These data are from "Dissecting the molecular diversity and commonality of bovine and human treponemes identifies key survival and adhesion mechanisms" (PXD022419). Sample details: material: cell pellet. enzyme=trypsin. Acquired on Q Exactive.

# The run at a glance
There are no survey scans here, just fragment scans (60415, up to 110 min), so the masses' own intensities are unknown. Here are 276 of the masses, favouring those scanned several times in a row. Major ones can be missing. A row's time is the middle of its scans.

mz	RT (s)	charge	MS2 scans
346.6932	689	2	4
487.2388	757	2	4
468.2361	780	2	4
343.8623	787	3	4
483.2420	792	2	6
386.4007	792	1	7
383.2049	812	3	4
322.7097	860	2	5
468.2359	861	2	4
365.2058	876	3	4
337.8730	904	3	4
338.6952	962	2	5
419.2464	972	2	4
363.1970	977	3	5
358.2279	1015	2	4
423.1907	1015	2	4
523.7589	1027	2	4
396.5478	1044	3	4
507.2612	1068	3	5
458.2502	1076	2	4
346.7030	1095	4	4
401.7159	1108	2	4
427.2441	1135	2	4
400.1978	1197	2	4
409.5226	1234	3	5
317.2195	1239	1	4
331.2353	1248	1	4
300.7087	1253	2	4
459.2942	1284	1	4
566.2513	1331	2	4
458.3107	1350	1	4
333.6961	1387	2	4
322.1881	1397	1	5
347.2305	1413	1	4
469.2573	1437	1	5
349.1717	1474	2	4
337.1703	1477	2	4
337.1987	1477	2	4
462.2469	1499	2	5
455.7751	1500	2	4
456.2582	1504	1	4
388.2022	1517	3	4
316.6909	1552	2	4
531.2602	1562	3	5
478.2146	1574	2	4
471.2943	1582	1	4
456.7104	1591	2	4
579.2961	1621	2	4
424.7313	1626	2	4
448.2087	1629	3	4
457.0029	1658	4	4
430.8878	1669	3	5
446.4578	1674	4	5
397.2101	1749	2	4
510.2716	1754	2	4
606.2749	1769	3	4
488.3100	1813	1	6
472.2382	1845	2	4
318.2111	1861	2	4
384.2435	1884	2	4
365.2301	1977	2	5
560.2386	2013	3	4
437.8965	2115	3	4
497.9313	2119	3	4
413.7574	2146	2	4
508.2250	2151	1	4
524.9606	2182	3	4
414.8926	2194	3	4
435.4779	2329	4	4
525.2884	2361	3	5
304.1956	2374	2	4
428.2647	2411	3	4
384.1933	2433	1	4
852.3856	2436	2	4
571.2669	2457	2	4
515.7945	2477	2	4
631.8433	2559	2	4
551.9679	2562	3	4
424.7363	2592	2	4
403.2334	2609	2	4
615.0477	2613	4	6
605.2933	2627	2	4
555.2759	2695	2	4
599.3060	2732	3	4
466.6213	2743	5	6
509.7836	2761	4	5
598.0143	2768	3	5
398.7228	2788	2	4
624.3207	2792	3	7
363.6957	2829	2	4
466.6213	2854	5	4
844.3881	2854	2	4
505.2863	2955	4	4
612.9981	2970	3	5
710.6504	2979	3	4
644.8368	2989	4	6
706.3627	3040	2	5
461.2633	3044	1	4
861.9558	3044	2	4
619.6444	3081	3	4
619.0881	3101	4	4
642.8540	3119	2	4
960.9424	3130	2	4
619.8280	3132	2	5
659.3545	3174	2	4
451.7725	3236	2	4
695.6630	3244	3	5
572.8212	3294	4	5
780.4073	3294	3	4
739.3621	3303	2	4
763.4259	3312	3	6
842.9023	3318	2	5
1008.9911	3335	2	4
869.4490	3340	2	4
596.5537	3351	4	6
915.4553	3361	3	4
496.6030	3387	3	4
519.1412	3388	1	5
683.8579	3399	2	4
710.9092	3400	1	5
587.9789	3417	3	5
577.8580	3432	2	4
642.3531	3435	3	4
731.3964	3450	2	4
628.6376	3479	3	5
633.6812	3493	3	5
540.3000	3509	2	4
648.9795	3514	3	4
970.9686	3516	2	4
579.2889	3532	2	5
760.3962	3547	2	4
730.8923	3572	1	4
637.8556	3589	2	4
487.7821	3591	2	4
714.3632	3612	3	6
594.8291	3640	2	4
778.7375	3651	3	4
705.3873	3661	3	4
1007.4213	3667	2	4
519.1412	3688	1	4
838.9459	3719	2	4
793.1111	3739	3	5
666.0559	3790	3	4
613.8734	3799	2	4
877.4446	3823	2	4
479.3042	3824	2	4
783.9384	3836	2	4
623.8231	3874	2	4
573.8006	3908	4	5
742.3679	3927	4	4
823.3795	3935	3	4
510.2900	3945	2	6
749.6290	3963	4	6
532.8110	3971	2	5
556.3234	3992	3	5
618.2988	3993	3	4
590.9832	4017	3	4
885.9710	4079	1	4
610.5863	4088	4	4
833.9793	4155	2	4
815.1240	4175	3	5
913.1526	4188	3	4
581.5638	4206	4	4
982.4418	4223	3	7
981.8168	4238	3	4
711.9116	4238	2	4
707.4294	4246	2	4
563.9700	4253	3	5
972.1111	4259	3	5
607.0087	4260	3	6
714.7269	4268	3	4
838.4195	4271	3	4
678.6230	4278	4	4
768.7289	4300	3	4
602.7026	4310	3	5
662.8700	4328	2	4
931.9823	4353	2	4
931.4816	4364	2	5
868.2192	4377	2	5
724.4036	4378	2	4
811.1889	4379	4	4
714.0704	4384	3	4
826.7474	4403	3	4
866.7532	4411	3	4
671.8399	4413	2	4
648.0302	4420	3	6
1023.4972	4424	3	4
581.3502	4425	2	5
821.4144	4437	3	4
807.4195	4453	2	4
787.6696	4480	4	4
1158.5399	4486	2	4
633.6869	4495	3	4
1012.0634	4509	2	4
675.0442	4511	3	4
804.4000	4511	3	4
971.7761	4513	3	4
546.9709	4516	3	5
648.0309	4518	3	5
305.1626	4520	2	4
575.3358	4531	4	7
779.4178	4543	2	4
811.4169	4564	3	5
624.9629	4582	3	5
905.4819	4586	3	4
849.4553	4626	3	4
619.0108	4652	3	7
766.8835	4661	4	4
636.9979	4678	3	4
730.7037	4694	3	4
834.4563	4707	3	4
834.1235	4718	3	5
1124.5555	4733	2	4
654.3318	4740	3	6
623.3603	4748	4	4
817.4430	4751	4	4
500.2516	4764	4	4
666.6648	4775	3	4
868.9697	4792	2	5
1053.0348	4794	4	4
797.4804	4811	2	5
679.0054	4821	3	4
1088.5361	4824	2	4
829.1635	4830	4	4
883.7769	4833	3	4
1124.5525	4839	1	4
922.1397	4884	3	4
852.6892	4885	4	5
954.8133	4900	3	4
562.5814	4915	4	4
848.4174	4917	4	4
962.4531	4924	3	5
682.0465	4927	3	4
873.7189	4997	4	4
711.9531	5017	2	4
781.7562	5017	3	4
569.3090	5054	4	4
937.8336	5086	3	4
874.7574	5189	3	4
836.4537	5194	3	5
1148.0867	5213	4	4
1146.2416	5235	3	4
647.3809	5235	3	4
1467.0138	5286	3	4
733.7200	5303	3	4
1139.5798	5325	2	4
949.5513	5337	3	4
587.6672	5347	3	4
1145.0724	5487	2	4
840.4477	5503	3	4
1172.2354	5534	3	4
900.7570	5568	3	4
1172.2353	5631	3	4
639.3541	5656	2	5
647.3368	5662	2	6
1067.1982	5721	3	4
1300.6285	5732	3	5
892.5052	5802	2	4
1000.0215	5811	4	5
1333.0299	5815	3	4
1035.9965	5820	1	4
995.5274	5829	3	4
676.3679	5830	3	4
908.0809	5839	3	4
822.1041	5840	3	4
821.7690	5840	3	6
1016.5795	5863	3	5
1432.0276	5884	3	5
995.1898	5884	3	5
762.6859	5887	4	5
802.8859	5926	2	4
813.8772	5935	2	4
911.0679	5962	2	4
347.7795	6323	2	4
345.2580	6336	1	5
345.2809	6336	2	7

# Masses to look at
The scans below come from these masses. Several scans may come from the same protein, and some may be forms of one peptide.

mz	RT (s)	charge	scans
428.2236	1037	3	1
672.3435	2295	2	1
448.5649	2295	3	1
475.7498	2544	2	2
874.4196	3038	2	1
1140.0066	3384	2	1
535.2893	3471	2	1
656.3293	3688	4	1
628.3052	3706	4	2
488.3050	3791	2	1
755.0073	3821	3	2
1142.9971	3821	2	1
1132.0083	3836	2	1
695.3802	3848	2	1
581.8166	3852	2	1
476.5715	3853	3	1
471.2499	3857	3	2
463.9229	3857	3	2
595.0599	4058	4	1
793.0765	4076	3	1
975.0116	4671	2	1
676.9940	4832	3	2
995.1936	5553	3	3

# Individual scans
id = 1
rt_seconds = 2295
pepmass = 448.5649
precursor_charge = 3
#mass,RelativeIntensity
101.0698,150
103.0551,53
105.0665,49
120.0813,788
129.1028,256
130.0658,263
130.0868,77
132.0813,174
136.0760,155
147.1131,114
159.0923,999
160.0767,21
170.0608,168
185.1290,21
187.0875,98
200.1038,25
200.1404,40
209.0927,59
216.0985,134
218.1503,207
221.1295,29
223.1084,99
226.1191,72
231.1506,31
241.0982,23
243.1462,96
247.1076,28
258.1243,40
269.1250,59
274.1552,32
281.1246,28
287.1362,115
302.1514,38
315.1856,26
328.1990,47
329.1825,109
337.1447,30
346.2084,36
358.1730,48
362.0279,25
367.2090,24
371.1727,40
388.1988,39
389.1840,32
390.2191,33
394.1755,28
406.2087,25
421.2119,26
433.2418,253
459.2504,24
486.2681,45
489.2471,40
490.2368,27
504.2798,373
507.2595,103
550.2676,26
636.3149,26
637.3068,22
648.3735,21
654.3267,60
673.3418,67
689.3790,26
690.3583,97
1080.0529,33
Ranking:
* NKYTFWASQAK: near certain, 99%
Protein: Rubrerythrin (rbr, A0A0B7GXI4, Treponema phagedenis)
What each peak is:
| m/z | ion |
|---|---|
| 147.1131 | y1+ |
| 218.1503 | y2+ |
| 346.2084 | y3+ |
| 433.2418 | y4+ |
| 504.2798 | y5+ |
| 690.3583 | y6+ |
| 243.1462 | b2+ |
| 406.2087 | b3+ |
| 507.2595 | b4+ |
| 654.3267 | b5+ |
| 129.1028 | y1-H2O+ |
| 130.0868 | y1-NH3+ |
| 200.1404 | y2-H2O+ |
| 328.1990 | y3-H2O+ |
| 329.1825 | y3-NH3+ |
| 486.2681 | y5-H2O+ |
| 226.1191 | b2-NH3+ |
| 388.1988 | b3-H2O+ |
| 389.1840 | b3-NH3+ |
| 489.2471 | b4-H2O+ |
| 636.3149 | b5-H2O+ |
| 200.1038 | internal QA |
| 216.0985 | internal SQ |
| 258.1243 | internal WA |
| 269.1250 | internal ASQ-H2O |
| 287.1362 | internal ASQ |
| 358.1730 | internal ASQA |
| 101.0698 | Imm-Q |
| 120.0813 | Imm-F |
| 136.0760 | Imm-Y |
| 159.0923 | Imm-W |

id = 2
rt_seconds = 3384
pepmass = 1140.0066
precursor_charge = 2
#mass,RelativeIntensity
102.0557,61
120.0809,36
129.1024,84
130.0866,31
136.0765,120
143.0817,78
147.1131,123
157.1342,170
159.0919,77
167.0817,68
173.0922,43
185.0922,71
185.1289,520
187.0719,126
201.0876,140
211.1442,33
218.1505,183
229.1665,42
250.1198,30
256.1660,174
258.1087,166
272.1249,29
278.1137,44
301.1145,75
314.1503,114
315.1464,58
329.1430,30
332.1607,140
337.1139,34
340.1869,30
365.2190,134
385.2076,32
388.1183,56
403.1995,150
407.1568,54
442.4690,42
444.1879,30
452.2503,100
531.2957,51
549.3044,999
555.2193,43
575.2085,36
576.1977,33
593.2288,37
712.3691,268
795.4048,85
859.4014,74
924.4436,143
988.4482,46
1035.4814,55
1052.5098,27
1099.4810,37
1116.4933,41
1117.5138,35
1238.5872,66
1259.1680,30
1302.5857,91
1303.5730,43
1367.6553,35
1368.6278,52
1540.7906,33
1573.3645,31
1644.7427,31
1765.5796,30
Ranking:
* LAAEGENYEWQEM(ox)YPSFAK: near certain, 99%
Protein: Rubrerythrin (rbr, A0A0B7GXI4, Treponema phagedenis)
What each peak is:
| m/z | ion |
|---|---|
| 147.1131 | y1+ |
| 218.1505 | y2+ |
| 365.2190 | y3+ |
| 452.2503 | y4+ |
| 549.3044 | y5+ |
| 712.3691 | y6+ |
| 859.4014 | y7+ |
| 988.4482 | y8+ |
| 1302.5857 | y10+ |
| 185.1289 | b2+ |
| 256.1660 | b3+ |
| 385.2076 | b4+ |
| 129.1024 | y1-H2O+ |
| 130.0866 | y1-NH3+ |
| 531.2957 | y5-H2O+ |
| 795.4048 | y7-CH4SO+ |
| 924.4436 | y8-CH4SO+ |
| 1052.5098 | y9-CH4SO+ |
| 1099.4810 | y9-NH3+ |
| 1238.5872 | y10-CH4SO+ |
| 1644.7427 | y13-CH4SO+ |
| 157.1342 | a2+ |
| 143.0817 | internal AA |
| 167.0817 | internal PS-H2O |
| 173.0922 | internal AE-CO |
| 185.0922 | internal PS |
| 187.0719 | internal EG |
| 201.0876 | internal AE |
| 250.1198 | internal NY-CO |
| 258.1087 | internal QE |
| 272.1249 | internal AAE |
| 278.1137 | internal NY |
| 301.1145 | internal GEN |
| 314.1503 | internal PSF-H2O |
| 315.1464 | internal WQ |
| 332.1607 | internal PSF |
| 403.1995 | internal PSFA |
| 407.1568 | internal ENY |
| 444.1879 | internal EWQ |
| 102.0557 | Imm-E |
| 120.0809 | Imm-F |
| 136.0765 | Imm-Y |
| 159.0919 | Imm-W |

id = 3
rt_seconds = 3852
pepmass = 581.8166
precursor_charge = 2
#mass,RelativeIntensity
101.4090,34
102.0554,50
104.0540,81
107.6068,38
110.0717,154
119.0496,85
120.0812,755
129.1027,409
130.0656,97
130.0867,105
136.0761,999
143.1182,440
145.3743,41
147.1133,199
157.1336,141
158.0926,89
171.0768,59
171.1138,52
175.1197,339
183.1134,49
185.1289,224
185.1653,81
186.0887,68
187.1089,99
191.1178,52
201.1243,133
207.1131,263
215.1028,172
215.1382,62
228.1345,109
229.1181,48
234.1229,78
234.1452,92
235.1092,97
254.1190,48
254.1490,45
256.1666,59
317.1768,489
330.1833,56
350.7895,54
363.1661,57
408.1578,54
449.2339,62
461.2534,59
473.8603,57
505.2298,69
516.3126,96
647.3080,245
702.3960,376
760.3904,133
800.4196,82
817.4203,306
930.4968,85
Ranking:
* IAAFIGESQAR: near certain, 99%
Protein: Rubrerythrin (rbr, A0A0B7GXI4, Treponema phagedenis)
What each peak is:
| m/z | ion |
|---|---|
| 175.1197 | y1+ |
| 461.2534 | y4+ |
| 647.3080 | y6+ |
| 760.3904 | y7+ |
| 185.1289 | b2+ |
| 256.1666 | b3+ |
| 516.3126 | b5+ |
| 702.3960 | b7+ |
| 158.0926 | y1-NH3+ |
| 157.1336 | a2+ |
| 102.0554 | Imm-E |
| 120.0812 | Imm-F |

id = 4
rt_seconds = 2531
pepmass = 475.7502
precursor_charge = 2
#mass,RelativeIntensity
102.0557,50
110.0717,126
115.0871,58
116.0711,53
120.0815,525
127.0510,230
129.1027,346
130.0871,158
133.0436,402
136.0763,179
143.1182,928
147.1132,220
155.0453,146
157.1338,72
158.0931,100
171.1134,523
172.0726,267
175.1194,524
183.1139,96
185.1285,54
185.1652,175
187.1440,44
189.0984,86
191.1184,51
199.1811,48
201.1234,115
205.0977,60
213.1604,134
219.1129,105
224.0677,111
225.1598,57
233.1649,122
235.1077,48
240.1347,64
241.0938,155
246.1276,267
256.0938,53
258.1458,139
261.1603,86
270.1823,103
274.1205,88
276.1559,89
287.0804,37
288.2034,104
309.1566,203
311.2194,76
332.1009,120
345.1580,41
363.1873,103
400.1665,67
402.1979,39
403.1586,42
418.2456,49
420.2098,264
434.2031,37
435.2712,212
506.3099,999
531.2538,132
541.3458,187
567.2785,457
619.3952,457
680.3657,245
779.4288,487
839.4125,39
Ranking:
* GNC(cam)IAFIR: near certain, 99%
Protein: Restriction endonuclease (FUT82_04675, A0AAE6ISE3, Treponema phagedenis)
What each peak is:
| m/z | ion |
|---|---|
| 175.1194 | y1+ |
| 288.2034 | y2+ |
| 435.2712 | y3+ |
| 506.3099 | y4+ |
| 619.3952 | y5+ |
| 779.4288 | y6+ |
| 172.0726 | b2+ |
| 332.1009 | b3+ |
| 158.0931 | y1-NH3+ |
| 418.2456 | y3-NH3+ |
| 155.0453 | b2-NH3+ |
| 345.1580 | internal C(cam)IA |
| 120.0815 | Imm-F |
| 133.0436 | Imm-C(cam) |
Apparently also in the isolation window: AVVLFGSEK, 2+, precursor 475.27. Ions: y1+ 147.1132, b2+ 171.1134, b3+ 270.1823, y2+ 276.1559, y3+ 363.1873, y4+ 420.2098, y5+ 567.2785, y6+ 680.3657

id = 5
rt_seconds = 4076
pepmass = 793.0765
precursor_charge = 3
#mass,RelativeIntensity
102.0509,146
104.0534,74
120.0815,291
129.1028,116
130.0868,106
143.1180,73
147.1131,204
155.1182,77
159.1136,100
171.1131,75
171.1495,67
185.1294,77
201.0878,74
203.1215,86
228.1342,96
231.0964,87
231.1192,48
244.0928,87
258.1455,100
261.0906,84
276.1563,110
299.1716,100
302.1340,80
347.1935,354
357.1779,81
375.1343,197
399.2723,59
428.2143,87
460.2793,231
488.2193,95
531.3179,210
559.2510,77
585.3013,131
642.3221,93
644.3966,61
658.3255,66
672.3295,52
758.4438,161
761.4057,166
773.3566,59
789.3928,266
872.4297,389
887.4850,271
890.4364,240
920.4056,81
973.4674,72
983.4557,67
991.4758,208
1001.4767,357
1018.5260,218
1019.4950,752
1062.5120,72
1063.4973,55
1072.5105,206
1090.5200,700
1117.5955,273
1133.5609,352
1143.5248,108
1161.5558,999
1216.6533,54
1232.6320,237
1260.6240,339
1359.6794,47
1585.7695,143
Ranking:
* VAREEGFTEAAVVMENIAIAEK: near certain, 99%
Protein: Rubrerythrin (rbr, A0A0B7GXI4, Treponema phagedenis)
What each peak is:
| m/z | ion |
|---|---|
| 147.1131 | y1+ |
| 276.1563 | y2+ |
| 347.1935 | y3+ |
| 460.2793 | y4+ |
| 531.3179 | y5+ |
| 644.3966 | y6+ |
| 758.4438 | y7+ |
| 887.4850 | y8+ |
| 1018.5260 | y9+ |
| 1117.5955 | y10+ |
| 1216.6533 | y11+ |
| 171.1131 | b2+ |
| 585.3013 | b5+ |
| 642.3221 | b6+ |
| 789.3928 | b7+ |
| 890.4364 | b8+ |
| 1090.5200 | b10+ |
| 1161.5558 | b11+ |
| 1260.6240 | b12+ |
| 129.1028 | y1-H2O+ |
| 130.0868 | y1-NH3+ |
| 258.1455 | y2-H2O+ |
| 872.4297 | b8-H2O+ |
| 1001.4767 | b9-H2O+ |
| 1072.5105 | b10-H2O+ |
| 143.1180 | a2+ |
| 1133.5609 | a11+ |
| 1232.6320 | a12+ |
| 185.1294 | internal IA |
| 201.0878 | internal EA |
| 228.1342 | internal NI |
| 231.0964 | internal TE |
| 244.0928 | internal EN |
| 261.0906 | internal ME |
| 299.1716 | internal NIA |
| 302.1340 | internal TEA |
| 357.1779 | internal ENI |
| 375.1343 | internal MEN |
| 428.2143 | internal ENIA |
| 488.2193 | internal MENI |
| 104.0534 | Imm-M |
| 120.0815 | Imm-F |

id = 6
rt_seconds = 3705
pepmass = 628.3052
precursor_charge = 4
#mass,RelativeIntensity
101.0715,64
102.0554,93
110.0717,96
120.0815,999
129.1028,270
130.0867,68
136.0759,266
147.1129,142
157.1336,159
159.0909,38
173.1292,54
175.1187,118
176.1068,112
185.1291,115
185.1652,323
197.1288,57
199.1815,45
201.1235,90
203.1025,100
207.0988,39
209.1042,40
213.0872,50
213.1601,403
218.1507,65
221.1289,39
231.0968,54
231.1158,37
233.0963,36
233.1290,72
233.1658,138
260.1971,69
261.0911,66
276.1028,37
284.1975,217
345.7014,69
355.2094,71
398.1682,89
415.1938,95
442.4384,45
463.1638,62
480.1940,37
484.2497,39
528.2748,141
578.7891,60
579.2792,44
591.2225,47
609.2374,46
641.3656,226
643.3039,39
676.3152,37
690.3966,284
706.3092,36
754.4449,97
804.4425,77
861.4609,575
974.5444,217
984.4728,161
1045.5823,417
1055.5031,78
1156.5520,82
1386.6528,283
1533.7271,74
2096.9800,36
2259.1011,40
Ranking:
* EGFM(ox)QIAAIFTETADQEKEHAK: near certain, 99%
Protein: Rubrerythrin (rbr, A0A0B7GXI4, Treponema phagedenis)
What each peak is:
| m/z | ion |
|---|---|
| 147.1129 | y1+ |
| 218.1507 | y2+ |
| 355.2094 | y3+ |
| 484.2497 | y4+ |
| 984.4728 | y8+ |
| 1055.5031 | y9+ |
| 1156.5520 | y10+ |
| 578.7891 | y10++ |
| 643.3039 | y11++ |
| 1386.6528 | y12+ |
| 1533.7271 | y13+ |
| 609.2374 | b5+ |
| 129.1028 | y1-H2O+ |
| 130.0867 | y1-NH3+ |
| 201.1235 | y2-NH3+ |
| 463.1638 | b4-H2O+ |
| 591.2225 | b5-H2O+ |
| 102.0554 | a1+ |
| 480.1940 | internal GFM(ox)Q |
| 101.0715 | Imm-Q |
| 110.0717 | Imm-H |
| 120.0815 | Imm-F |

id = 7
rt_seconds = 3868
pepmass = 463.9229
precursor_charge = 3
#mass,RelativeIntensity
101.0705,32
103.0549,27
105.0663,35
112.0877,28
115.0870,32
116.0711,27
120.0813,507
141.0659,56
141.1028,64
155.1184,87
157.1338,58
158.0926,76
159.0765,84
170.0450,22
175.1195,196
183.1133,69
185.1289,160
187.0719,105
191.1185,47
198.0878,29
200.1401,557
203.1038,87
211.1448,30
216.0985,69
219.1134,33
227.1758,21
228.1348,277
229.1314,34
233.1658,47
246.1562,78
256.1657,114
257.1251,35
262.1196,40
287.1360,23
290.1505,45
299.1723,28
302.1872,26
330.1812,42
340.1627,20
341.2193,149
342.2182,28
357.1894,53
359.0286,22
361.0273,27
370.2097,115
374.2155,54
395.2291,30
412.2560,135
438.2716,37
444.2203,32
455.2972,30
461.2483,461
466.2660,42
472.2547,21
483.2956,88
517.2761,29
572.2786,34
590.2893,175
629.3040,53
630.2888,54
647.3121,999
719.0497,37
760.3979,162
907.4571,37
Relative to scan 3, the neutral mass is about 227.13 Da heavier. The peaks in common include scan 3's y1+, y4+, y6+ and y7+. Shifted by that mass: that scan's b2+ to 412.2560 (b4+ here), b3+ to 483.2956 (b5+ here).
Ranking:
* NIIAAFIGESQAR: near certain, 99%
Protein: Rubrerythrin (rbr, A0A0B7GXI4, Treponema phagedenis)
What each peak is:
| m/z | ion |
|---|---|
| 175.1195 | y1+ |
| 246.1562 | y2+ |
| 374.2155 | y3+ |
| 461.2483 | y4+ |
| 590.2893 | y5+ |
| 647.3121 | y6+ |
| 760.3979 | y7+ |
| 907.4571 | y8+ |
| 228.1348 | b2+ |
| 341.2193 | b3+ |
| 412.2560 | b4+ |
| 483.2956 | b5+ |
| 158.0926 | y1-NH3+ |
| 229.1314 | y2-NH3+ |
| 357.1894 | y3-NH3+ |
| 444.2203 | y4-NH3+ |
| 572.2786 | y5-H2O+ |
| 287.1360 | y5-NH3++ |
| 629.3040 | y6-H2O+ |
| 630.2888 | y6-NH3+ |
| 395.2291 | b4-NH3+ |
| 466.2660 | b5-NH3+ |
| 200.1401 | a2+ |
| 455.2972 | a5+ |
| 157.1338 | internal IA-CO |
| 159.0765 | internal GE-CO |
| 185.1289 | internal IA |
| 187.0719 | internal GE |
| 191.1185 | internal AF-CO |
| 198.0878 | internal SQ-H2O |
| 216.0985 | internal SQ |
| 219.1134 | internal AF |
| 227.1758 | internal II |
| 256.1657 | internal IAA |
| 290.1505 | internal AAF |
| 101.0705 | Imm-Q |
| 112.0877 | Imm-R-NH3 |
| 120.0813 | Imm-F |

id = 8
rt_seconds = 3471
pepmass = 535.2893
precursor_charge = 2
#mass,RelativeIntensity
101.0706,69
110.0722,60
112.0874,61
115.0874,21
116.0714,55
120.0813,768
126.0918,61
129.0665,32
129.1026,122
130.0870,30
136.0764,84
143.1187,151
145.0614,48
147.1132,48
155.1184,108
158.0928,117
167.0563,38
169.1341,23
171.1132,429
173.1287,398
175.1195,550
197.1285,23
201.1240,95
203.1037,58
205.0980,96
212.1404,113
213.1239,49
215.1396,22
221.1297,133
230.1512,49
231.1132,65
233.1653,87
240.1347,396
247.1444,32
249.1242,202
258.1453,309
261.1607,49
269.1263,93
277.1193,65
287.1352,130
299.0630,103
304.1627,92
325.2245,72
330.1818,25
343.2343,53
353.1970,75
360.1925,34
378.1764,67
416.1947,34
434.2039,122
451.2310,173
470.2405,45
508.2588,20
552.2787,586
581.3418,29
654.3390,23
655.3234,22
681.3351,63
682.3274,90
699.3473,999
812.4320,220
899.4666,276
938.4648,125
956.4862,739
Ranking:
* LGSLFTFER: near certain, 99%
Protein: Restriction endonuclease (FUT82_04675, A0AAE6ISE3, Treponema phagedenis)
What each peak is:
| m/z | ion |
|---|---|
| 175.1195 | y1+ |
| 304.1627 | y2+ |
| 451.2310 | y3+ |
| 552.2787 | y4+ |
| 699.3473 | y5+ |
| 812.4320 | y6+ |
| 899.4666 | y7+ |
| 956.4862 | y8+ |
| 171.1132 | b2+ |
| 258.1453 | b3+ |
| 158.0928 | y1-NH3+ |
| 287.1352 | y2-NH3+ |
| 434.2039 | y3-NH3+ |
| 681.3351 | y5-H2O+ |
| 682.3274 | y5-NH3+ |
| 240.1347 | b3-H2O+ |
| 143.1187 | a2+ |
| 230.1512 | a3+ |
| 145.0614 | internal GS |
| 173.1287 | internal SL-CO |
| 201.1240 | internal SL |
| 221.1297 | internal FT-CO |
| 231.1132 | internal FT-H2O |
| 233.1653 | internal LF-CO |
| 249.1242 | internal FT |
| 261.1607 | internal LF |
| 277.1193 | internal FE |
| 112.0874 | Imm-R-NH3 |
| 120.0813 | Imm-F |

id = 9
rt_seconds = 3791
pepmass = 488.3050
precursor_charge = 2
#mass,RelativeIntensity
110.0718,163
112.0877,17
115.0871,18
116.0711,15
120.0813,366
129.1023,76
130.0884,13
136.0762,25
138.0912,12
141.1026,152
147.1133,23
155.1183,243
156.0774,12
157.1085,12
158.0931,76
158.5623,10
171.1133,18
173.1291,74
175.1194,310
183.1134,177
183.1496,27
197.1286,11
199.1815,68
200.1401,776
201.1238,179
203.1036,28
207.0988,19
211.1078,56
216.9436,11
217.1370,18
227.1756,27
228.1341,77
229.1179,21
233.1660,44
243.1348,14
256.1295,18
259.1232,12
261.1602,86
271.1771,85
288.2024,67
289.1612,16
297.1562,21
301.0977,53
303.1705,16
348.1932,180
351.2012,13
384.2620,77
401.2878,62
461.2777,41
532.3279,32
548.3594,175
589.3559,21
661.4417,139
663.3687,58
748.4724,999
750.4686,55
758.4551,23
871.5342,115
Ranking:
* NISLFLIR: near certain, 99%
Protein: Restriction endonuclease (FUT82_04675, A0AAE6ISE3, Treponema phagedenis)
What each peak is:
| m/z | ion |
|---|---|
| 175.1194 | y1+ |
| 288.2024 | y2+ |
| 401.2878 | y3+ |
| 548.3594 | y4+ |
| 661.4417 | y5+ |
| 748.4724 | y6+ |
| 228.1341 | b2+ |
| 157.1085 | y1-H2O+ |
| 158.0931 | y1-NH3+ |
| 271.1771 | y2-NH3+ |
| 384.2620 | y3-NH3+ |
| 211.1078 | b2-NH3+ |
| 297.1562 | b3-H2O+ |
| 200.1401 | a2+ |
| 173.1291 | internal IS-CO |
| 183.1134 | internal IS-H2O |
| 199.1815 | internal LI-CO |
| 201.1238 | internal IS |
| 227.1756 | internal LI |
| 233.1660 | internal LF-CO |
| 261.1602 | internal LF |
| 348.1932 | internal SLF |
| 461.2777 | internal ISLF |
| 112.0877 | Imm-R-NH3 |
| 120.0813 | Imm-F |

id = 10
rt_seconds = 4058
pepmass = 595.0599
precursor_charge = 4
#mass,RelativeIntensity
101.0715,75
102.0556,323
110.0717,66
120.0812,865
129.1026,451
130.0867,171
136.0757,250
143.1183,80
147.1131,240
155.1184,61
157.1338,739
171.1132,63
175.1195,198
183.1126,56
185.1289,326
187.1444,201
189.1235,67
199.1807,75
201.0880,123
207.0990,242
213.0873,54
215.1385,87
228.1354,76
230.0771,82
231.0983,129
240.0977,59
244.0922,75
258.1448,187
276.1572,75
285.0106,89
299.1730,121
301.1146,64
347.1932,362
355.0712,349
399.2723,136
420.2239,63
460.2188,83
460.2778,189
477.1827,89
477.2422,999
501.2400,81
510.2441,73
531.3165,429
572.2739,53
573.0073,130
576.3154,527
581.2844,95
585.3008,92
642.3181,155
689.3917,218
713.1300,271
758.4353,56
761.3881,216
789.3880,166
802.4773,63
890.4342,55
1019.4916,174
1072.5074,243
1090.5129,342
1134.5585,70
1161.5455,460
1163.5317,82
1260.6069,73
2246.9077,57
Same neutral mass as scan 5, in a different charge state and at about the same time. The peaks in common include that scan's b11+, b12+, y1+, y2+, y3+, y4+, y5+ and y7+.
Ranking:
* VAREEGFTEAAVVMENIAIAEK: near certain, 99%
Protein: Rubrerythrin (rbr, A0A0B7GXI4, Treponema phagedenis)
What each peak is:
| m/z | ion |
|---|---|
| 147.1131 | y1+ |
| 276.1572 | y2+ |
| 347.1932 | y3+ |
| 460.2778 | y4+ |
| 531.3165 | y5+ |
| 758.4353 | y7+ |
| 171.1132 | b2+ |
| 585.3008 | b5+ |
| 642.3181 | b6+ |
| 789.3880 | b7+ |
| 890.4342 | b8+ |
| 1019.4916 | b9+ |
| 510.2441 | b9++ |
| 1090.5129 | b10+ |
| 1161.5455 | b11+ |
| 581.2844 | b11++ |
| 1260.6069 | b12+ |
| 129.1026 | y1-H2O+ |
| 130.0867 | y1-NH3+ |
| 258.1448 | y2-H2O+ |
| 501.2400 | b9-H2O++ |
| 1072.5074 | b10-H2O+ |
| 572.2739 | b11-H2O++ |
| 143.1183 | a2+ |
| 299.1730 | internal NIA |
| 102.0556 | Imm-E |
| 120.0812 | Imm-F |

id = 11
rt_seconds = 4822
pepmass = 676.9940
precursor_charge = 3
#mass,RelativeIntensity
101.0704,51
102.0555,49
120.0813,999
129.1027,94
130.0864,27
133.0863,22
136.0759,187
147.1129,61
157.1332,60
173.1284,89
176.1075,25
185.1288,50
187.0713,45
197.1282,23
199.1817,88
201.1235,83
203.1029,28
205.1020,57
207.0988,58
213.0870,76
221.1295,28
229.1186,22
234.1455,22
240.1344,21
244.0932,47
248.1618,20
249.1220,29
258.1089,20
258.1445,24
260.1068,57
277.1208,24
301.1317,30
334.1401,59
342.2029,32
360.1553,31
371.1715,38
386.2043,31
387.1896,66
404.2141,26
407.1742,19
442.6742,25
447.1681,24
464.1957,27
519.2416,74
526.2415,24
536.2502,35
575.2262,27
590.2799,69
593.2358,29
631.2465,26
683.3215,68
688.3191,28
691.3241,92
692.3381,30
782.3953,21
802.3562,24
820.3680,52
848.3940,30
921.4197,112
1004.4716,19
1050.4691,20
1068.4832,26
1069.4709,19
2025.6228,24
Ranking:
* EGFMQIAAIFTETADQEK: near certain, 99%
Protein: Rubrerythrin (rbr, A0A0B7GXI4, Treponema phagedenis)
What each peak is:
| m/z | ion |
|---|---|
| 147.1129 | y1+ |
| 404.2141 | y3+ |
| 519.2416 | y4+ |
| 590.2799 | y5+ |
| 691.3241 | y6+ |
| 820.3680 | y7+ |
| 921.4197 | y8+ |
| 1068.4832 | y9+ |
| 187.0713 | b2+ |
| 334.1401 | b3+ |
| 593.2358 | b5+ |
| 848.3940 | b8+ |
| 129.1027 | y1-H2O+ |
| 130.0864 | y1-NH3+ |
| 258.1445 | y2-H2O+ |
| 386.2043 | y3-H2O+ |
| 387.1896 | y3-NH3+ |
| 802.3562 | y7-H2O+ |
| 1050.4691 | y9-H2O+ |
| 447.1681 | b4-H2O+ |
| 575.2262 | b5-H2O+ |
| 688.3191 | b6-H2O+ |
| 102.0555 | a1+ |
| 157.1332 | internal IA-CO |
| 185.1288 | internal IA |
| 221.1295 | internal FT-CO |
| 244.0932 | internal DQ |
| 249.1220 | internal FT |
| 258.1089 | internal QE |
| 260.1068 | internal MQ |
| 407.1742 | internal FMQ |
| 464.1957 | internal GFMQ |
| 101.0704 | Imm-Q |
| 120.0813 | Imm-F |

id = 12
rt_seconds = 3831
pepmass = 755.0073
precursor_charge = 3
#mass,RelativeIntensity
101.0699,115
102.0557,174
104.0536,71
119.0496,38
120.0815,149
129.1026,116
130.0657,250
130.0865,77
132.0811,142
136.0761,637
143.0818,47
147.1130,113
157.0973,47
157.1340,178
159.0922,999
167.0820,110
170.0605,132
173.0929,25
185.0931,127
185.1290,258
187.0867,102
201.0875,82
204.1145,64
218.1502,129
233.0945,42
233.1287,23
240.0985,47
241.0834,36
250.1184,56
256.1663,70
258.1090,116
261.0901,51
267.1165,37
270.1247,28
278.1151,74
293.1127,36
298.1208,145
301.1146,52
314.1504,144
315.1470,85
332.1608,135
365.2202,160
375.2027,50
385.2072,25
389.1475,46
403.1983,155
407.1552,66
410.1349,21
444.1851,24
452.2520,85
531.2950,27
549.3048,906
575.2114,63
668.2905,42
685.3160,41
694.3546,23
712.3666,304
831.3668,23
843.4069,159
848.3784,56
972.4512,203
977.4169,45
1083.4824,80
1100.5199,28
Compared with scan 2, this peptide measures about 16.00 Da lighter. Shared peaks include that scan's b3+, b4+, y1+, y2+, y3+, y4+, y5+ and y6+. Shifted by that mass: that scan's y7+ to 843.4069, y8+ to 972.4512.
Ranking:
* LAAEGENYEWQEMYPSFAK: near certain, 99%
Protein: Rubrerythrin (rbr, A0A0B7GXI4, Treponema phagedenis)
What each peak is:
| m/z | ion |
|---|---|
| 147.1130 | y1+ |
| 218.1502 | y2+ |
| 365.2202 | y3+ |
| 452.2520 | y4+ |
| 549.3048 | y5+ |
| 712.3666 | y6+ |
| 843.4069 | y7+ |
| 972.4512 | y8+ |
| 1100.5199 | y9+ |
| 185.1290 | b2+ |
| 256.1663 | b3+ |
| 385.2072 | b4+ |
| 685.3160 | b7+ |
| 848.3784 | b8+ |
| 977.4169 | b9+ |
| 129.1026 | y1-H2O+ |
| 130.0865 | y1-NH3+ |
| 531.2950 | y5-H2O+ |
| 694.3546 | y6-H2O+ |
| 1083.4824 | y9-NH3+ |
| 668.2905 | b7-NH3+ |
| 157.1340 | a2+ |
| 143.0818 | internal AA |
| 157.0973 | internal PS-CO |
| 167.0820 | internal PS-H2O |
| 173.0929 | internal AE-CO |
| 185.0931 | internal PS |
| 201.0875 | internal AE |
| 233.0945 | internal EM-CO |
| 240.0985 | internal QE-H2O |
| 250.1184 | internal NY-CO |
| 258.1090 | internal QE |
| 261.0901 | internal EM |
| 278.1151 | internal NY |
| 293.1127 | internal YE |
| 301.1146 | internal GEN |
| 314.1504 | internal PSF-H2O |
| 315.1470 | internal WQ |
| 332.1608 | internal PSF |
| 389.1475 | internal QEM |
| 403.1983 | internal PSFA |
| 407.1552 | internal ENY |
| 444.1851 | internal EWQ |
| 101.0699 | Imm-Q |
| 102.0557 | Imm-E |
| 104.0536 | Imm-M |
| 120.0815 | Imm-F |
| 136.0761 | Imm-Y |
| 159.0922 | Imm-W |

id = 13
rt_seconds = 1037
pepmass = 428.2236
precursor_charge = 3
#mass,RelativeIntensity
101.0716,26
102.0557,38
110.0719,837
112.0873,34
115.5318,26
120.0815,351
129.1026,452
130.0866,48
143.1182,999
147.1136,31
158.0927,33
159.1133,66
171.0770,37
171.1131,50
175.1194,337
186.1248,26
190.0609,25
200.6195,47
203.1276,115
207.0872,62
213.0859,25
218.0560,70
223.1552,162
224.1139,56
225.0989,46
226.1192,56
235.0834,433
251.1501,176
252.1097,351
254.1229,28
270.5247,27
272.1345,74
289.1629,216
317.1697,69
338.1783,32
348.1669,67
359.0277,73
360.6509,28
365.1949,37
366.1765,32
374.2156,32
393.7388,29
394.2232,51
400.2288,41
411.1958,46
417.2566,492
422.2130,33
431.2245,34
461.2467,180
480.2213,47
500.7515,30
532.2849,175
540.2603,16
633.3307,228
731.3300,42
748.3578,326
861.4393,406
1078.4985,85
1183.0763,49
Ranking:
* GLNHLDTDKNR: near certain, 99%
Protein: Restriction endonuclease (FUT82_04675, A0AAE6ISE3, Treponema phagedenis)
What each peak is:
| m/z | ion |
|---|---|
| 175.1194 | y1+ |
| 289.1629 | y2+ |
| 417.2566 | y3+ |
| 532.2849 | y4+ |
| 633.3307 | y5+ |
| 317.1697 | y5++ |
| 748.3578 | y6+ |
| 861.4393 | y7+ |
| 431.2245 | y7++ |
| 171.1131 | b2+ |
| 422.2130 | b4+ |
| 158.0927 | y1-NH3+ |
| 272.1345 | y2-NH3+ |
| 400.2288 | y3-NH3+ |
| 200.6195 | y3-NH3++ |
| 731.3300 | y6-NH3+ |
| 366.1765 | y6-NH3++ |
| 143.1182 | a2+ |
| 223.1552 | internal HL-CO |
| 224.1139 | internal NH-CO |
| 251.1501 | internal HL |
| 252.1097 | internal NH |
| 365.1949 | internal LNH |
| 480.2213 | internal NHLD |
| 110.0719 | Imm-H |
| 112.0873 | Imm-R-NH3 |

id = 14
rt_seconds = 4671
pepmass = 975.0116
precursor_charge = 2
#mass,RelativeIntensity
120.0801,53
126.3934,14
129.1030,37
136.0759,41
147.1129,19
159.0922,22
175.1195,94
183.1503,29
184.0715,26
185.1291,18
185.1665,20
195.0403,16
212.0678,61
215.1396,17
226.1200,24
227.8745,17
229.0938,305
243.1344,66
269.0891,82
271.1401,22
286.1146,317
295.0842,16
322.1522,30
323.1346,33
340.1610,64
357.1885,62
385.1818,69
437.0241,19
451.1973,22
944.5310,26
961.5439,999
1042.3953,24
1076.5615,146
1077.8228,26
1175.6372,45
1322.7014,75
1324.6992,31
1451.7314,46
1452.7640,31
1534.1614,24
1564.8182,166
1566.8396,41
Ranking:
* NNGVLEFVDPISNLVYR: near certain, 99%
Protein: Restriction endonuclease (FUT82_04675, A0AAE6ISE3, Treponema phagedenis)
What each peak is:
| m/z | ion |
|---|---|
| 175.1195 | y1+ |
| 961.5439 | y8+ |
| 1076.5615 | y9+ |
| 1175.6372 | y10+ |
| 1322.7014 | y11+ |
| 1451.7314 | y12+ |
| 1564.8182 | y13+ |
| 229.0938 | b2+ |
| 286.1146 | b3+ |
| 385.1818 | b4+ |
| 944.5310 | y8-NH3+ |
| 212.0678 | b2-NH3+ |
| 269.0891 | b3-NH3+ |
| 357.1885 | a4+ |
| 215.1396 | internal LE-CO |
| 243.1344 | internal LE |
| 271.1401 | internal NGV |
| 120.0801 | Imm-F |
| 136.0759 | Imm-Y |

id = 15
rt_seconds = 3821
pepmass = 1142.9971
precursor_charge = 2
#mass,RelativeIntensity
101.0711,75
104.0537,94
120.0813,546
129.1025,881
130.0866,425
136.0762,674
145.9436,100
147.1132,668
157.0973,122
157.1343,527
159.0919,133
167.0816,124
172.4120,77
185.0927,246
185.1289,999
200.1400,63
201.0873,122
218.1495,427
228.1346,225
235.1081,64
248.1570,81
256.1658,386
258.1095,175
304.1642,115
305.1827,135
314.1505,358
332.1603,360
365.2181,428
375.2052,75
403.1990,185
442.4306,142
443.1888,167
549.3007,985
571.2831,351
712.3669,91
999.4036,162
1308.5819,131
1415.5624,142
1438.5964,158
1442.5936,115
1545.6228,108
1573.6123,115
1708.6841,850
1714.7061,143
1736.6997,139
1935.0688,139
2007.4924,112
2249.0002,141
Compared with scan 12, the neutral mass is about 21.98 Da heavier. Recurring here: scan 12's b2+, b3+, y1+, y2+, y3+, y5+ and y6+. Shifted by that mass: that scan's b9+ to 999.4036.
Ranking:
* LAAEGENYEWQEMYPSFAK, carrying a sodium ion in place of a proton (+21.982 Da) at an undetermined site: very likely, 90%
Protein: Rubrerythrin (rbr, A0A0B7GXI4, Treponema phagedenis)
What each peak is:
| m/z | ion |
|---|---|
| 147.1132 | y1+ |
| 218.1495 | y2+ |
| 365.2181 | y3+ |
| 549.3007 | y5+ |
| 712.3669 | y6+ |
| 1714.7061 | y13+ |
| 185.1289 | b2+ |
| 256.1658 | b3+ |
| 999.4036 | b9+ |
| 1442.5936 | b12+ |
| 1573.6123 | b13+ |
| 1736.6997 | b14+ |
| 129.1025 | y1-H2O+ |
| 130.0866 | y1-NH3+ |
| 200.1400 | y2-H2O+ |
| 157.1343 | a2+ |
| 1545.6228 | a13+ |
| 1708.6841 | a14+ |
| 157.0973 | internal PS-CO |
| 167.0816 | internal PS-H2O |
| 185.0927 | internal PS |
| 201.0873 | internal AE |
| 235.1081 | internal SF |
| 258.1095 | internal QE |
| 314.1505 | internal PSF-H2O |
| 332.1603 | internal PSF |
| 403.1990 | internal PSFA |
| 101.0711 | Imm-Q |
| 104.0537 | Imm-M |
| 120.0813 | Imm-F |
| 136.0762 | Imm-Y |
| 159.0919 | Imm-W |

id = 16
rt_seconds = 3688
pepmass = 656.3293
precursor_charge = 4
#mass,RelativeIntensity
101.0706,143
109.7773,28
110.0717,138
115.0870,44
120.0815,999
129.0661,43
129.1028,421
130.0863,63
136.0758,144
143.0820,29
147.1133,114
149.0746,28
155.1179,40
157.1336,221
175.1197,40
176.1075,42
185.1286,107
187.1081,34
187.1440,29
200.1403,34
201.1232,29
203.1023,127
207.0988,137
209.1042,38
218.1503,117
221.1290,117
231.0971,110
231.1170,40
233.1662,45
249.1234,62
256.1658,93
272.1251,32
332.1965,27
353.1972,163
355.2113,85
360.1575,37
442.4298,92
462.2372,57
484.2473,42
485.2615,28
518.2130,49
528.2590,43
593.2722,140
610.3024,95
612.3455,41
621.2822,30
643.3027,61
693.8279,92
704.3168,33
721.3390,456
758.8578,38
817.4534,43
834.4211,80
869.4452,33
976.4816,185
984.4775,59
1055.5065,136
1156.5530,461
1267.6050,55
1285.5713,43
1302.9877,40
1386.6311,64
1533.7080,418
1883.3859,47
Relative to scan 6, the neutral mass is about 112.10 Da heavier. Recurring here: that scan's y3+, y4+, y8+, y9+, y10+, y11++, y12+ and y13+. Shifted by that mass: that scan's b5+ to 721.3390 (b6+ here).
Ranking:
* KEGFMQIAAIFTETADQEKEHAK: near certain, 99%
Protein: Rubrerythrin (rbr, A0A0B7GXI4, Treponema phagedenis)
What each peak is:
| m/z | ion |
|---|---|
| 147.1133 | y1+ |
| 218.1503 | y2+ |
| 355.2113 | y3+ |
| 484.2473 | y4+ |
| 612.3455 | y5+ |
| 869.4452 | y7+ |
| 984.4775 | y8+ |
| 1055.5065 | y9+ |
| 528.2590 | y9++ |
| 1156.5530 | y10+ |
| 643.3027 | y11++ |
| 1386.6311 | y12+ |
| 693.8279 | y12++ |
| 1533.7080 | y13+ |
| 462.2372 | b4+ |
| 593.2722 | b5+ |
| 721.3390 | b6+ |
| 834.4211 | b7+ |
| 976.4816 | b9+ |
| 129.1028 | y1-H2O+ |
| 130.0863 | y1-NH3+ |
| 200.1403 | y2-H2O+ |
| 201.1232 | y2-NH3+ |
| 1267.6050 | y11-H2O+ |
| 758.8578 | y13-NH3++ |
| 704.3168 | b6-NH3+ |
| 610.3024 | b11-NH3++ |
| 115.0870 | internal AA-CO |
| 143.0820 | internal AA |
| 157.1336 | internal IA-CO |
| 185.1286 | internal IA |
| 203.1023 | internal TE-CO |
| 209.1042 | internal HA |
| 221.1290 | internal FT-CO |
| 231.0971 | internal TE |
| 249.1234 | internal FT |
| 256.1658 | internal IAA |
| 332.1965 | internal AIF |
| 101.0706 | Imm-Q |
| 110.0717 | Imm-H |
| 120.0815 | Imm-F |

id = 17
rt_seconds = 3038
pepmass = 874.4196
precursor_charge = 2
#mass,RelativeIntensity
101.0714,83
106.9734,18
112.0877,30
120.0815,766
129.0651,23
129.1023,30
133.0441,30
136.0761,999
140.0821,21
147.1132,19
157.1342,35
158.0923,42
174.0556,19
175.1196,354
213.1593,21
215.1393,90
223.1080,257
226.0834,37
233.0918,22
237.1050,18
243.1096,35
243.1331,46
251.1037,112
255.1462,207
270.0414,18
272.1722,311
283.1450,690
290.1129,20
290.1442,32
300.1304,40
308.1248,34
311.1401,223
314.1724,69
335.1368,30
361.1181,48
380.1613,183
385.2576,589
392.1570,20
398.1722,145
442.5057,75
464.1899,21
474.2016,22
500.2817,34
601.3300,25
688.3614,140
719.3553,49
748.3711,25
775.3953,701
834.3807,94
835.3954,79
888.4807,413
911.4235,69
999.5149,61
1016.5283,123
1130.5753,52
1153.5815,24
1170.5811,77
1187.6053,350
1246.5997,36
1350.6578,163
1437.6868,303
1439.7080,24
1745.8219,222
Ranking:
* FYSYGNQLSSTDLPR: near certain, 99%
Protein: Restriction endonuclease (FUT82_04675, A0AAE6ISE3, Treponema phagedenis)
What each peak is:
| m/z | ion |
|---|---|
| 175.1196 | y1+ |
| 272.1722 | y2+ |
| 385.2576 | y3+ |
| 500.2817 | y4+ |
| 601.3300 | y5+ |
| 688.3614 | y6+ |
| 775.3953 | y7+ |
| 888.4807 | y8+ |
| 1016.5283 | y9+ |
| 1130.5753 | y10+ |
| 1187.6053 | y11+ |
| 1350.6578 | y12+ |
| 1437.6868 | y13+ |
| 719.3553 | y13++ |
| 311.1401 | b2+ |
| 398.1722 | b3+ |
| 158.0923 | y1-NH3+ |
| 255.1462 | y2-NH3+ |
| 999.5149 | y9-NH3+ |
| 1170.5811 | y11-NH3+ |
| 380.1613 | b3-H2O+ |
| 283.1450 | a2+ |
| 223.1080 | internal YS-CO |
| 233.0918 | internal YS-H2O |
| 243.1096 | internal NQ |
| 251.1037 | internal YS |
| 290.1129 | internal SYG-H2O |
| 300.1304 | internal GNQ |
| 308.1248 | internal SYG |
| 335.1368 | internal YGN |
| 101.0714 | Imm-Q |
| 112.0877 | Imm-R-NH3 |
| 120.0815 | Imm-F |
| 136.0761 | Imm-Y |

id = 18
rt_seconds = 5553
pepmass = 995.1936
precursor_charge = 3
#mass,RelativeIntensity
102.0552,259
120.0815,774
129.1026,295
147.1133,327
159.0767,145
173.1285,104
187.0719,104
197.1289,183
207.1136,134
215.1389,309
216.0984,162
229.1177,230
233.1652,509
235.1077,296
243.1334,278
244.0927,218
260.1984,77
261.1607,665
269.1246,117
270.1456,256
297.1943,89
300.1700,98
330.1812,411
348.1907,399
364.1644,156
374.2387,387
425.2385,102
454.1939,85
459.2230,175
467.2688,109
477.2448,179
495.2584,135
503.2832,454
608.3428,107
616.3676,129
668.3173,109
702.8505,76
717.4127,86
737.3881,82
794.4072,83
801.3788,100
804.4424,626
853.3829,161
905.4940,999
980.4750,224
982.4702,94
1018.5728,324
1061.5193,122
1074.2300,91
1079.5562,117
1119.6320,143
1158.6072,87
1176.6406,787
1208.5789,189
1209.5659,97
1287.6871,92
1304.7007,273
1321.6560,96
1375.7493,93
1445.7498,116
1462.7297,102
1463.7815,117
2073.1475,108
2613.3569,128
Ranking:
* LFSFLEGGEVELTVSAGAGTITSTLENLK: near certain, 99%
Protein: Rubrerythrin (rbr, A0A0B7GXI4, Treponema phagedenis)
What each peak is:
| m/z | ion |
|---|---|
| 147.1133 | y1+ |
| 260.1984 | y2+ |
| 374.2387 | y3+ |
| 503.2832 | y4+ |
| 616.3676 | y5+ |
| 717.4127 | y6+ |
| 804.4424 | y7+ |
| 905.4940 | y8+ |
| 1018.5728 | y9+ |
| 1119.6320 | y10+ |
| 1176.6406 | y11+ |
| 1304.7007 | y13+ |
| 1375.7493 | y14+ |
| 261.1607 | b2+ |
| 348.1907 | b3+ |
| 495.2584 | b4+ |
| 608.3428 | b5+ |
| 737.3881 | b6+ |
| 794.4072 | b7+ |
| 980.4750 | b9+ |
| 1079.5562 | b10+ |
| 1208.5789 | b11+ |
| 1321.6560 | b12+ |
| 129.1026 | y1-H2O+ |
| 300.1700 | y5-NH3++ |
| 1287.6871 | y13-NH3+ |
| 1445.7498 | y15-NH3+ |
| 330.1812 | b3-H2O+ |
| 477.2448 | b4-H2O+ |
| 1061.5193 | b10-H2O+ |
| 233.1652 | a2+ |
| 159.0767 | internal SA |
| 187.0719 | internal EG |
| 197.1289 | internal LT-H2O |
| 207.1136 | internal FS-CO |
| 215.1389 | internal LT |
| 216.0984 | internal SAG |
| 229.1177 | internal EV |
| 235.1077 | internal FS |
| 243.1334 | internal LE |
| 244.0927 | internal EN |
| 102.0552 | Imm-E |
| 120.0815 | Imm-F |

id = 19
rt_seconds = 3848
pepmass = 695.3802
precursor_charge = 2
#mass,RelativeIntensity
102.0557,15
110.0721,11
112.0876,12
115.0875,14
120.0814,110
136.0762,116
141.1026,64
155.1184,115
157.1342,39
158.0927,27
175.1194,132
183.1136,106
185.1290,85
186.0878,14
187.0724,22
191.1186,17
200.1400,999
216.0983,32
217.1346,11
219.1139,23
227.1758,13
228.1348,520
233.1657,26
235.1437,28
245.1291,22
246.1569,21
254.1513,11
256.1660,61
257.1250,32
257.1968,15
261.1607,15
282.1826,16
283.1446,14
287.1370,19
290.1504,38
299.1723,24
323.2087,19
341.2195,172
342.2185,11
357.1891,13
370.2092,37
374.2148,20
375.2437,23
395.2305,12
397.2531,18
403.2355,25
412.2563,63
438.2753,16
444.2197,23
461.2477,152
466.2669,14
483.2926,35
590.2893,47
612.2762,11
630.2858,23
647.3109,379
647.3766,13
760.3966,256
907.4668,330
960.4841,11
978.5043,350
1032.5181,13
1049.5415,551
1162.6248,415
Same neutral mass as scan 7, in a different charge state and at about the same time. Recurring here: scan 7's y1+, y2+, y3+, y4+, y5+, y6+, y7+ and y8+.
Ranking:
* NIIAAFIGESQAR: near certain, 99%
Protein: Rubrerythrin (rbr, A0A0B7GXI4, Treponema phagedenis)
What each peak is:
| m/z | ion |
|---|---|
| 175.1194 | y1+ |
| 246.1569 | y2+ |
| 374.2148 | y3+ |
| 461.2477 | y4+ |
| 590.2893 | y5+ |
| 647.3109 | y6+ |
| 760.3966 | y7+ |
| 907.4668 | y8+ |
| 978.5043 | y9+ |
| 1049.5415 | y10+ |
| 1162.6248 | y11+ |
| 228.1348 | b2+ |
| 341.2195 | b3+ |
| 412.2563 | b4+ |
| 483.2926 | b5+ |
| 158.0927 | y1-NH3+ |
| 357.1891 | y3-NH3+ |
| 444.2197 | y4-NH3+ |
| 630.2858 | y6-NH3+ |
| 960.4841 | y9-H2O+ |
| 1032.5181 | y10-NH3+ |
| 323.2087 | b3-H2O+ |
| 395.2305 | b4-NH3+ |
| 466.2669 | b5-NH3+ |
| 200.1400 | a2+ |
| 157.1342 | internal IA-CO |
| 185.1290 | internal IA |
| 187.0724 | internal GE |
| 191.1186 | internal AF-CO |
| 216.0983 | internal SQ |
| 219.1139 | internal AF |
| 227.1758 | internal II |
| 233.1657 | internal FI-CO |
| 256.1660 | internal IAA |
| 261.1607 | internal FI |
| 287.1370 | internal SQA |
| 290.1504 | internal AAF |
| 403.2355 | internal IAAF |
| 102.0557 | Imm-E |
| 112.0876 | Imm-R-NH3 |
| 120.0814 | Imm-F |

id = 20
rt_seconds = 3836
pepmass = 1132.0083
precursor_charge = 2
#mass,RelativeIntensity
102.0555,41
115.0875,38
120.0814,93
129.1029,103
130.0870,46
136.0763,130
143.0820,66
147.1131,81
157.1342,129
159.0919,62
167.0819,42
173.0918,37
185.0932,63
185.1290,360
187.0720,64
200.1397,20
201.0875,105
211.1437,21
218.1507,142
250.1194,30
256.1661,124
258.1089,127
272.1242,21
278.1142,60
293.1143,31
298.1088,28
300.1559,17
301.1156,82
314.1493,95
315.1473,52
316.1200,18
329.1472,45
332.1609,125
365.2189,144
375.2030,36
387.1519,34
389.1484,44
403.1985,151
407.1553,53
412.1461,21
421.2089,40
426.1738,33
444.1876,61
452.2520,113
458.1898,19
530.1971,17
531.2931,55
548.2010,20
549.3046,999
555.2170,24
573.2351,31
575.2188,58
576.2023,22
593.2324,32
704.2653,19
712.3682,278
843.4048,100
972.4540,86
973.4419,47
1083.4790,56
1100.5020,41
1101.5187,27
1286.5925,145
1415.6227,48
The same neutral mass as scan 12, in a different charge state and at about the same time. The peaks in common include that scan's y2+, y3+, y4+, y5+, y6+, y7+, y8+ and y9+.
Ranking:
* LAAEGENYEWQEMYPSFAK: near certain, 99%
Protein: Rubrerythrin (rbr, A0A0B7GXI4, Treponema phagedenis)
What each peak is:
| m/z | ion |
|---|---|
| 147.1131 | y1+ |
| 218.1507 | y2+ |
| 365.2189 | y3+ |
| 452.2520 | y4+ |
| 549.3046 | y5+ |
| 712.3682 | y6+ |
| 843.4048 | y7+ |
| 972.4540 | y8+ |
| 1100.5020 | y9+ |
| 1286.5925 | y10+ |
| 1415.6227 | y11+ |
| 185.1290 | b2+ |
| 256.1661 | b3+ |
| 129.1029 | y1-H2O+ |
| 130.0870 | y1-NH3+ |
| 200.1397 | y2-H2O+ |
| 531.2931 | y5-H2O+ |
| 1083.4790 | y9-NH3+ |
| 157.1342 | a2+ |
| 115.0875 | internal AA-CO |
| 143.0820 | internal AA |
| 167.0819 | internal PS-H2O |
| 173.0918 | internal AE-CO |
| 185.0932 | internal PS |
| 187.0720 | internal EG |
| 201.0875 | internal AE |
| 250.1194 | internal NY-CO |
| 258.1089 | internal QE |
| 272.1242 | internal AAE |
| 278.1142 | internal NY |
| 293.1143 | internal YE |
| 301.1156 | internal GEN |
| 314.1493 | internal PSF-H2O |
| 315.1473 | internal WQ |
| 329.1472 | internal AAEG |
| 332.1609 | internal PSF |
| 387.1519 | internal AEGE |
| 389.1484 | internal QEM |
| 403.1985 | internal PSFA |
| 407.1553 | internal ENY |
| 444.1876 | internal EWQ |
| 573.2351 | internal EWQE |
| 593.2324 | internal NYEW |
| 102.0555 | Imm-E |
| 120.0814 | Imm-F |
| 136.0763 | Imm-Y |
| 159.0919 | Imm-W |

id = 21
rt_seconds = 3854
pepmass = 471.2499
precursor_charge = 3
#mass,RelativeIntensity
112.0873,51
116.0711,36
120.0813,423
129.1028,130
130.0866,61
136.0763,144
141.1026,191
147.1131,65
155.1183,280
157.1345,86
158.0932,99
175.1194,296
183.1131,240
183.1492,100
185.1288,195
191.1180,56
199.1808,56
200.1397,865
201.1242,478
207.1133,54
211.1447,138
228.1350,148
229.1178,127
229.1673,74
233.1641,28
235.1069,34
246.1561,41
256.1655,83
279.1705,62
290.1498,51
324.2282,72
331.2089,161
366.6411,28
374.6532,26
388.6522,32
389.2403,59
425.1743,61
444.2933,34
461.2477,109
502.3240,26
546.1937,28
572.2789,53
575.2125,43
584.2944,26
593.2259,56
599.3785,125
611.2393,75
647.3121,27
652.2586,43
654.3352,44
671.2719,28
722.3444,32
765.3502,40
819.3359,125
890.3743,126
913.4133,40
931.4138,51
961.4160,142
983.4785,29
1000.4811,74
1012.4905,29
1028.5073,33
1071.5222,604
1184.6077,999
Compared with scan 7, the neutral mass is about 21.98 Da heavier. Recurring here: that scan's b2+, y1+, y2+ and y4+.
Ranking:
* NIIAAFIGESQAR + a sodium ion in place of a proton (+21.982 Da) (site open): very likely, 90%
Protein: Rubrerythrin (rbr, A0A0B7GXI4, Treponema phagedenis)
What each peak is:
| m/z | ion |
|---|---|
| 175.1194 | y1+ |
| 246.1561 | y2+ |
| 461.2477 | y4+ |
| 1000.4811 | y9+ |
| 1071.5222 | y10+ |
| 1184.6077 | y11+ |
| 228.1350 | b2+ |
| 158.0932 | y1-NH3+ |
| 765.3502 | y7-NH3+ |
| 584.2944 | y11-NH3++ |
| 200.1397 | a2+ |
| 157.1345 | internal IA-CO |
| 185.1288 | internal IA |
| 256.1655 | internal IAA |
| 290.1498 | internal AAF |
| 112.0873 | Imm-R-NH3 |
| 120.0813 | Imm-F |

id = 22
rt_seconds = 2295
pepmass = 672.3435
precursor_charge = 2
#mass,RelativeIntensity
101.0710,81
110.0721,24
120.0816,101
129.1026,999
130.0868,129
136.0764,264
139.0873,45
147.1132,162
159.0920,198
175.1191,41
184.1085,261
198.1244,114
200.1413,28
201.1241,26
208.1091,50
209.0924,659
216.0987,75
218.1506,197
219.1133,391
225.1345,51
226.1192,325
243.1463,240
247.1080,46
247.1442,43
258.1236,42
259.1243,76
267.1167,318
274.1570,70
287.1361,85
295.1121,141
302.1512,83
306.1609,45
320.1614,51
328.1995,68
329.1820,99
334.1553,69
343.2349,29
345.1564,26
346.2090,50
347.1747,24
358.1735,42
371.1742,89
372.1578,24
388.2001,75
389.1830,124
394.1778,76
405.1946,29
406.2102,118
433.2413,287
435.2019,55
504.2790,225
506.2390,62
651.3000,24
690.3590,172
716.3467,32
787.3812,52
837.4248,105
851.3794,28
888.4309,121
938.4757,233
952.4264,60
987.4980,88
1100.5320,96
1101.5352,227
Same neutral mass as scan 1, in a different charge state and at about the same time. Recurring here: that scan's b2+, b3+, y1+, y2+, y3+, y4+, y5+ and y6+.
Ranking:
* NKYTFWASQAK: near certain, 99%
Protein: Rubrerythrin (rbr, A0A0B7GXI4, Treponema phagedenis)
What each peak is:
| m/z | ion |
|---|---|
| 147.1132 | y1+ |
| 218.1506 | y2+ |
| 346.2090 | y3+ |
| 433.2413 | y4+ |
| 504.2790 | y5+ |
| 690.3590 | y6+ |
| 837.4248 | y7+ |
| 938.4757 | y8+ |
| 1101.5352 | y9+ |
| 243.1463 | b2+ |
| 406.2102 | b3+ |
| 129.1026 | y1-H2O+ |
| 130.0868 | y1-NH3+ |
| 200.1413 | y2-H2O+ |
| 201.1241 | y2-NH3+ |
| 328.1995 | y3-H2O+ |
| 329.1820 | y3-NH3+ |
| 225.1345 | b2-H2O+ |
| 226.1192 | b2-NH3+ |
| 388.2001 | b3-H2O+ |
| 389.1830 | b3-NH3+ |
| 216.0987 | internal SQ |
| 258.1236 | internal WA |
| 287.1361 | internal ASQ |
| 306.1609 | internal FW-CO |
| 334.1553 | internal FW |
| 345.1564 | internal WAS |
| 358.1735 | internal ASQA |
| 405.1946 | internal FWA |
| 435.2019 | internal TFW |
| 506.2390 | internal TFWA |
| 101.0710 | Imm-Q |
| 120.0816 | Imm-F |
| 136.0764 | Imm-Y |
| 159.0920 | Imm-W |
Apparently also in the isolation window: YMVTAEDEM(ox)LK, 2+, precursor 673.31. Ions: b2+ 295.1121, b3+ 394.1778, y5+ 651.3000, y7+ 851.3794, y8+ 952.4264

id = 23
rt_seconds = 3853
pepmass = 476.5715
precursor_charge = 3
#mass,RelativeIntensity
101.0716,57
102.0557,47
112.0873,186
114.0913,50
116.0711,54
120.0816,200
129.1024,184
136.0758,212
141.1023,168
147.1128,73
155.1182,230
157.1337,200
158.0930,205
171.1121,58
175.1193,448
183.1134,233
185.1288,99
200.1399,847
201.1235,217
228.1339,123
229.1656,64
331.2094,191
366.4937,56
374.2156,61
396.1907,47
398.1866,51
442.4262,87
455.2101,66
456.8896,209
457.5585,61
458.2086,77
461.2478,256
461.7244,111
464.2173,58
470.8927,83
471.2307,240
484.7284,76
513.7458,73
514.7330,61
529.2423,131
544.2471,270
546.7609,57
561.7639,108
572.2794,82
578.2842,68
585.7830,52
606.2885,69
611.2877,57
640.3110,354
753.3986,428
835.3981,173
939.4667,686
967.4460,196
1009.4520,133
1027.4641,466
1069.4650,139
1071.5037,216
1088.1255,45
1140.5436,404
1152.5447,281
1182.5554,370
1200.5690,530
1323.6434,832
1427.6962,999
Against scan 7, the neutral mass is about 37.95 Da heavier. Shared peaks include that scan's b2+, y1+, y3+ and y4+.
Ranking:
* NIIAAFIGESQAR plus a calcium ion in place of two protons (+37.947 Da), site not determined: very likely, 90%
Protein: Rubrerythrin (rbr, A0A0B7GXI4, Treponema phagedenis)
What each peak is:
| m/z | ion |
|---|---|
| 175.1193 | y1+ |
| 374.2156 | y3+ |
| 461.2478 | y4+ |
| 544.2471 | y10++ |
| 1200.5690 | y11+ |
| 228.1339 | b2+ |
| 1182.5554 | b11+ |
| 158.0930 | y1-NH3+ |
| 200.1399 | a2+ |
| 470.8927 | p-NH3+++ |
| 1427.6962 | p+ |
| 101.0716 | Imm-Q |
| 112.0873 | Imm-R-NH3 |
| 120.0816 | Imm-F |

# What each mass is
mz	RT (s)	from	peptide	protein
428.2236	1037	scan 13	GLNHLDTDKNR	Restriction endonuclease (A0AAE6ISE3)
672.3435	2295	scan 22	NKYTFWASQAK	rbr
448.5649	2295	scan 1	NKYTFWASQAK	rbr
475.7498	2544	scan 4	GNC(cam)IAFIR	Restriction endonuclease (A0AAE6ISE3)
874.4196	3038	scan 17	FYSYGNQLSSTDLPR	Restriction endonuclease (A0AAE6ISE3)
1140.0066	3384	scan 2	LAAEGENYEWQEM(ox)YPSFAK	rbr
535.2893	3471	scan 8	LGSLFTFER	Restriction endonuclease (A0AAE6ISE3)
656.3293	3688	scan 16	KEGFMQIAAIFTETADQEKEHAK	rbr
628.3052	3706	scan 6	EGFM(ox)QIAAIFTETADQEKEHAK	rbr
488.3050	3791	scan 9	NISLFLIR	Restriction endonuclease (A0AAE6ISE3)
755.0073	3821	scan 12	LAAEGENYEWQEMYPSFAK	rbr
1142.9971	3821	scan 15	LAAEGENYEWQEMYPSFAK with a sodium ion in place of a proton (+21.982 Da) (unlocalised)	rbr
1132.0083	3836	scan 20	LAAEGENYEWQEMYPSFAK	rbr
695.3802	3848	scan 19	NIIAAFIGESQAR	rbr
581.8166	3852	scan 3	IAAFIGESQAR	rbr
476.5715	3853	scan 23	NIIAAFIGESQAR plus a calcium ion in place of two protons (+37.947 Da), site not determined	rbr
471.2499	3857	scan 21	NIIAAFIGESQAR with a sodium ion in place of a proton (+21.982 Da) (unlocalised)	rbr
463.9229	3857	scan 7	NIIAAFIGESQAR	rbr
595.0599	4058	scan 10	VAREEGFTEAAVVMENIAIAEK	rbr
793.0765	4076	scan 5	VAREEGFTEAAVVMENIAIAEK	rbr
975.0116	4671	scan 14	NNGVLEFVDPISNLVYR	Restriction endonuclease (A0AAE6ISE3)
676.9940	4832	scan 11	EGFMQIAAIFTETADQEK	rbr
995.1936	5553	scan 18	LFSFLEGGEVELTVSAGAGTITSTLENLK	rbr

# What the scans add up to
- Scans 1, 2, 3, 5, 6, 7, 10, 11, 12, 15, 16, 18, 19, 20, 21, 22 and 23: 9 peptides of Rubrerythrin (rbr, A0A0B7GXI4, Treponema phagedenis). These scans cover residues 12-58 and 60-129 of its 191 residues.
- Scans 4, 8, 9, 13, 14 and 17: 6 peptides of Restriction endonuclease (FUT82_04675, A0AAE6ISE3, Treponema phagedenis). These scans cover residues 112-119, 127-141, 202-210, 215-225 and 236-260 of its 368 residues.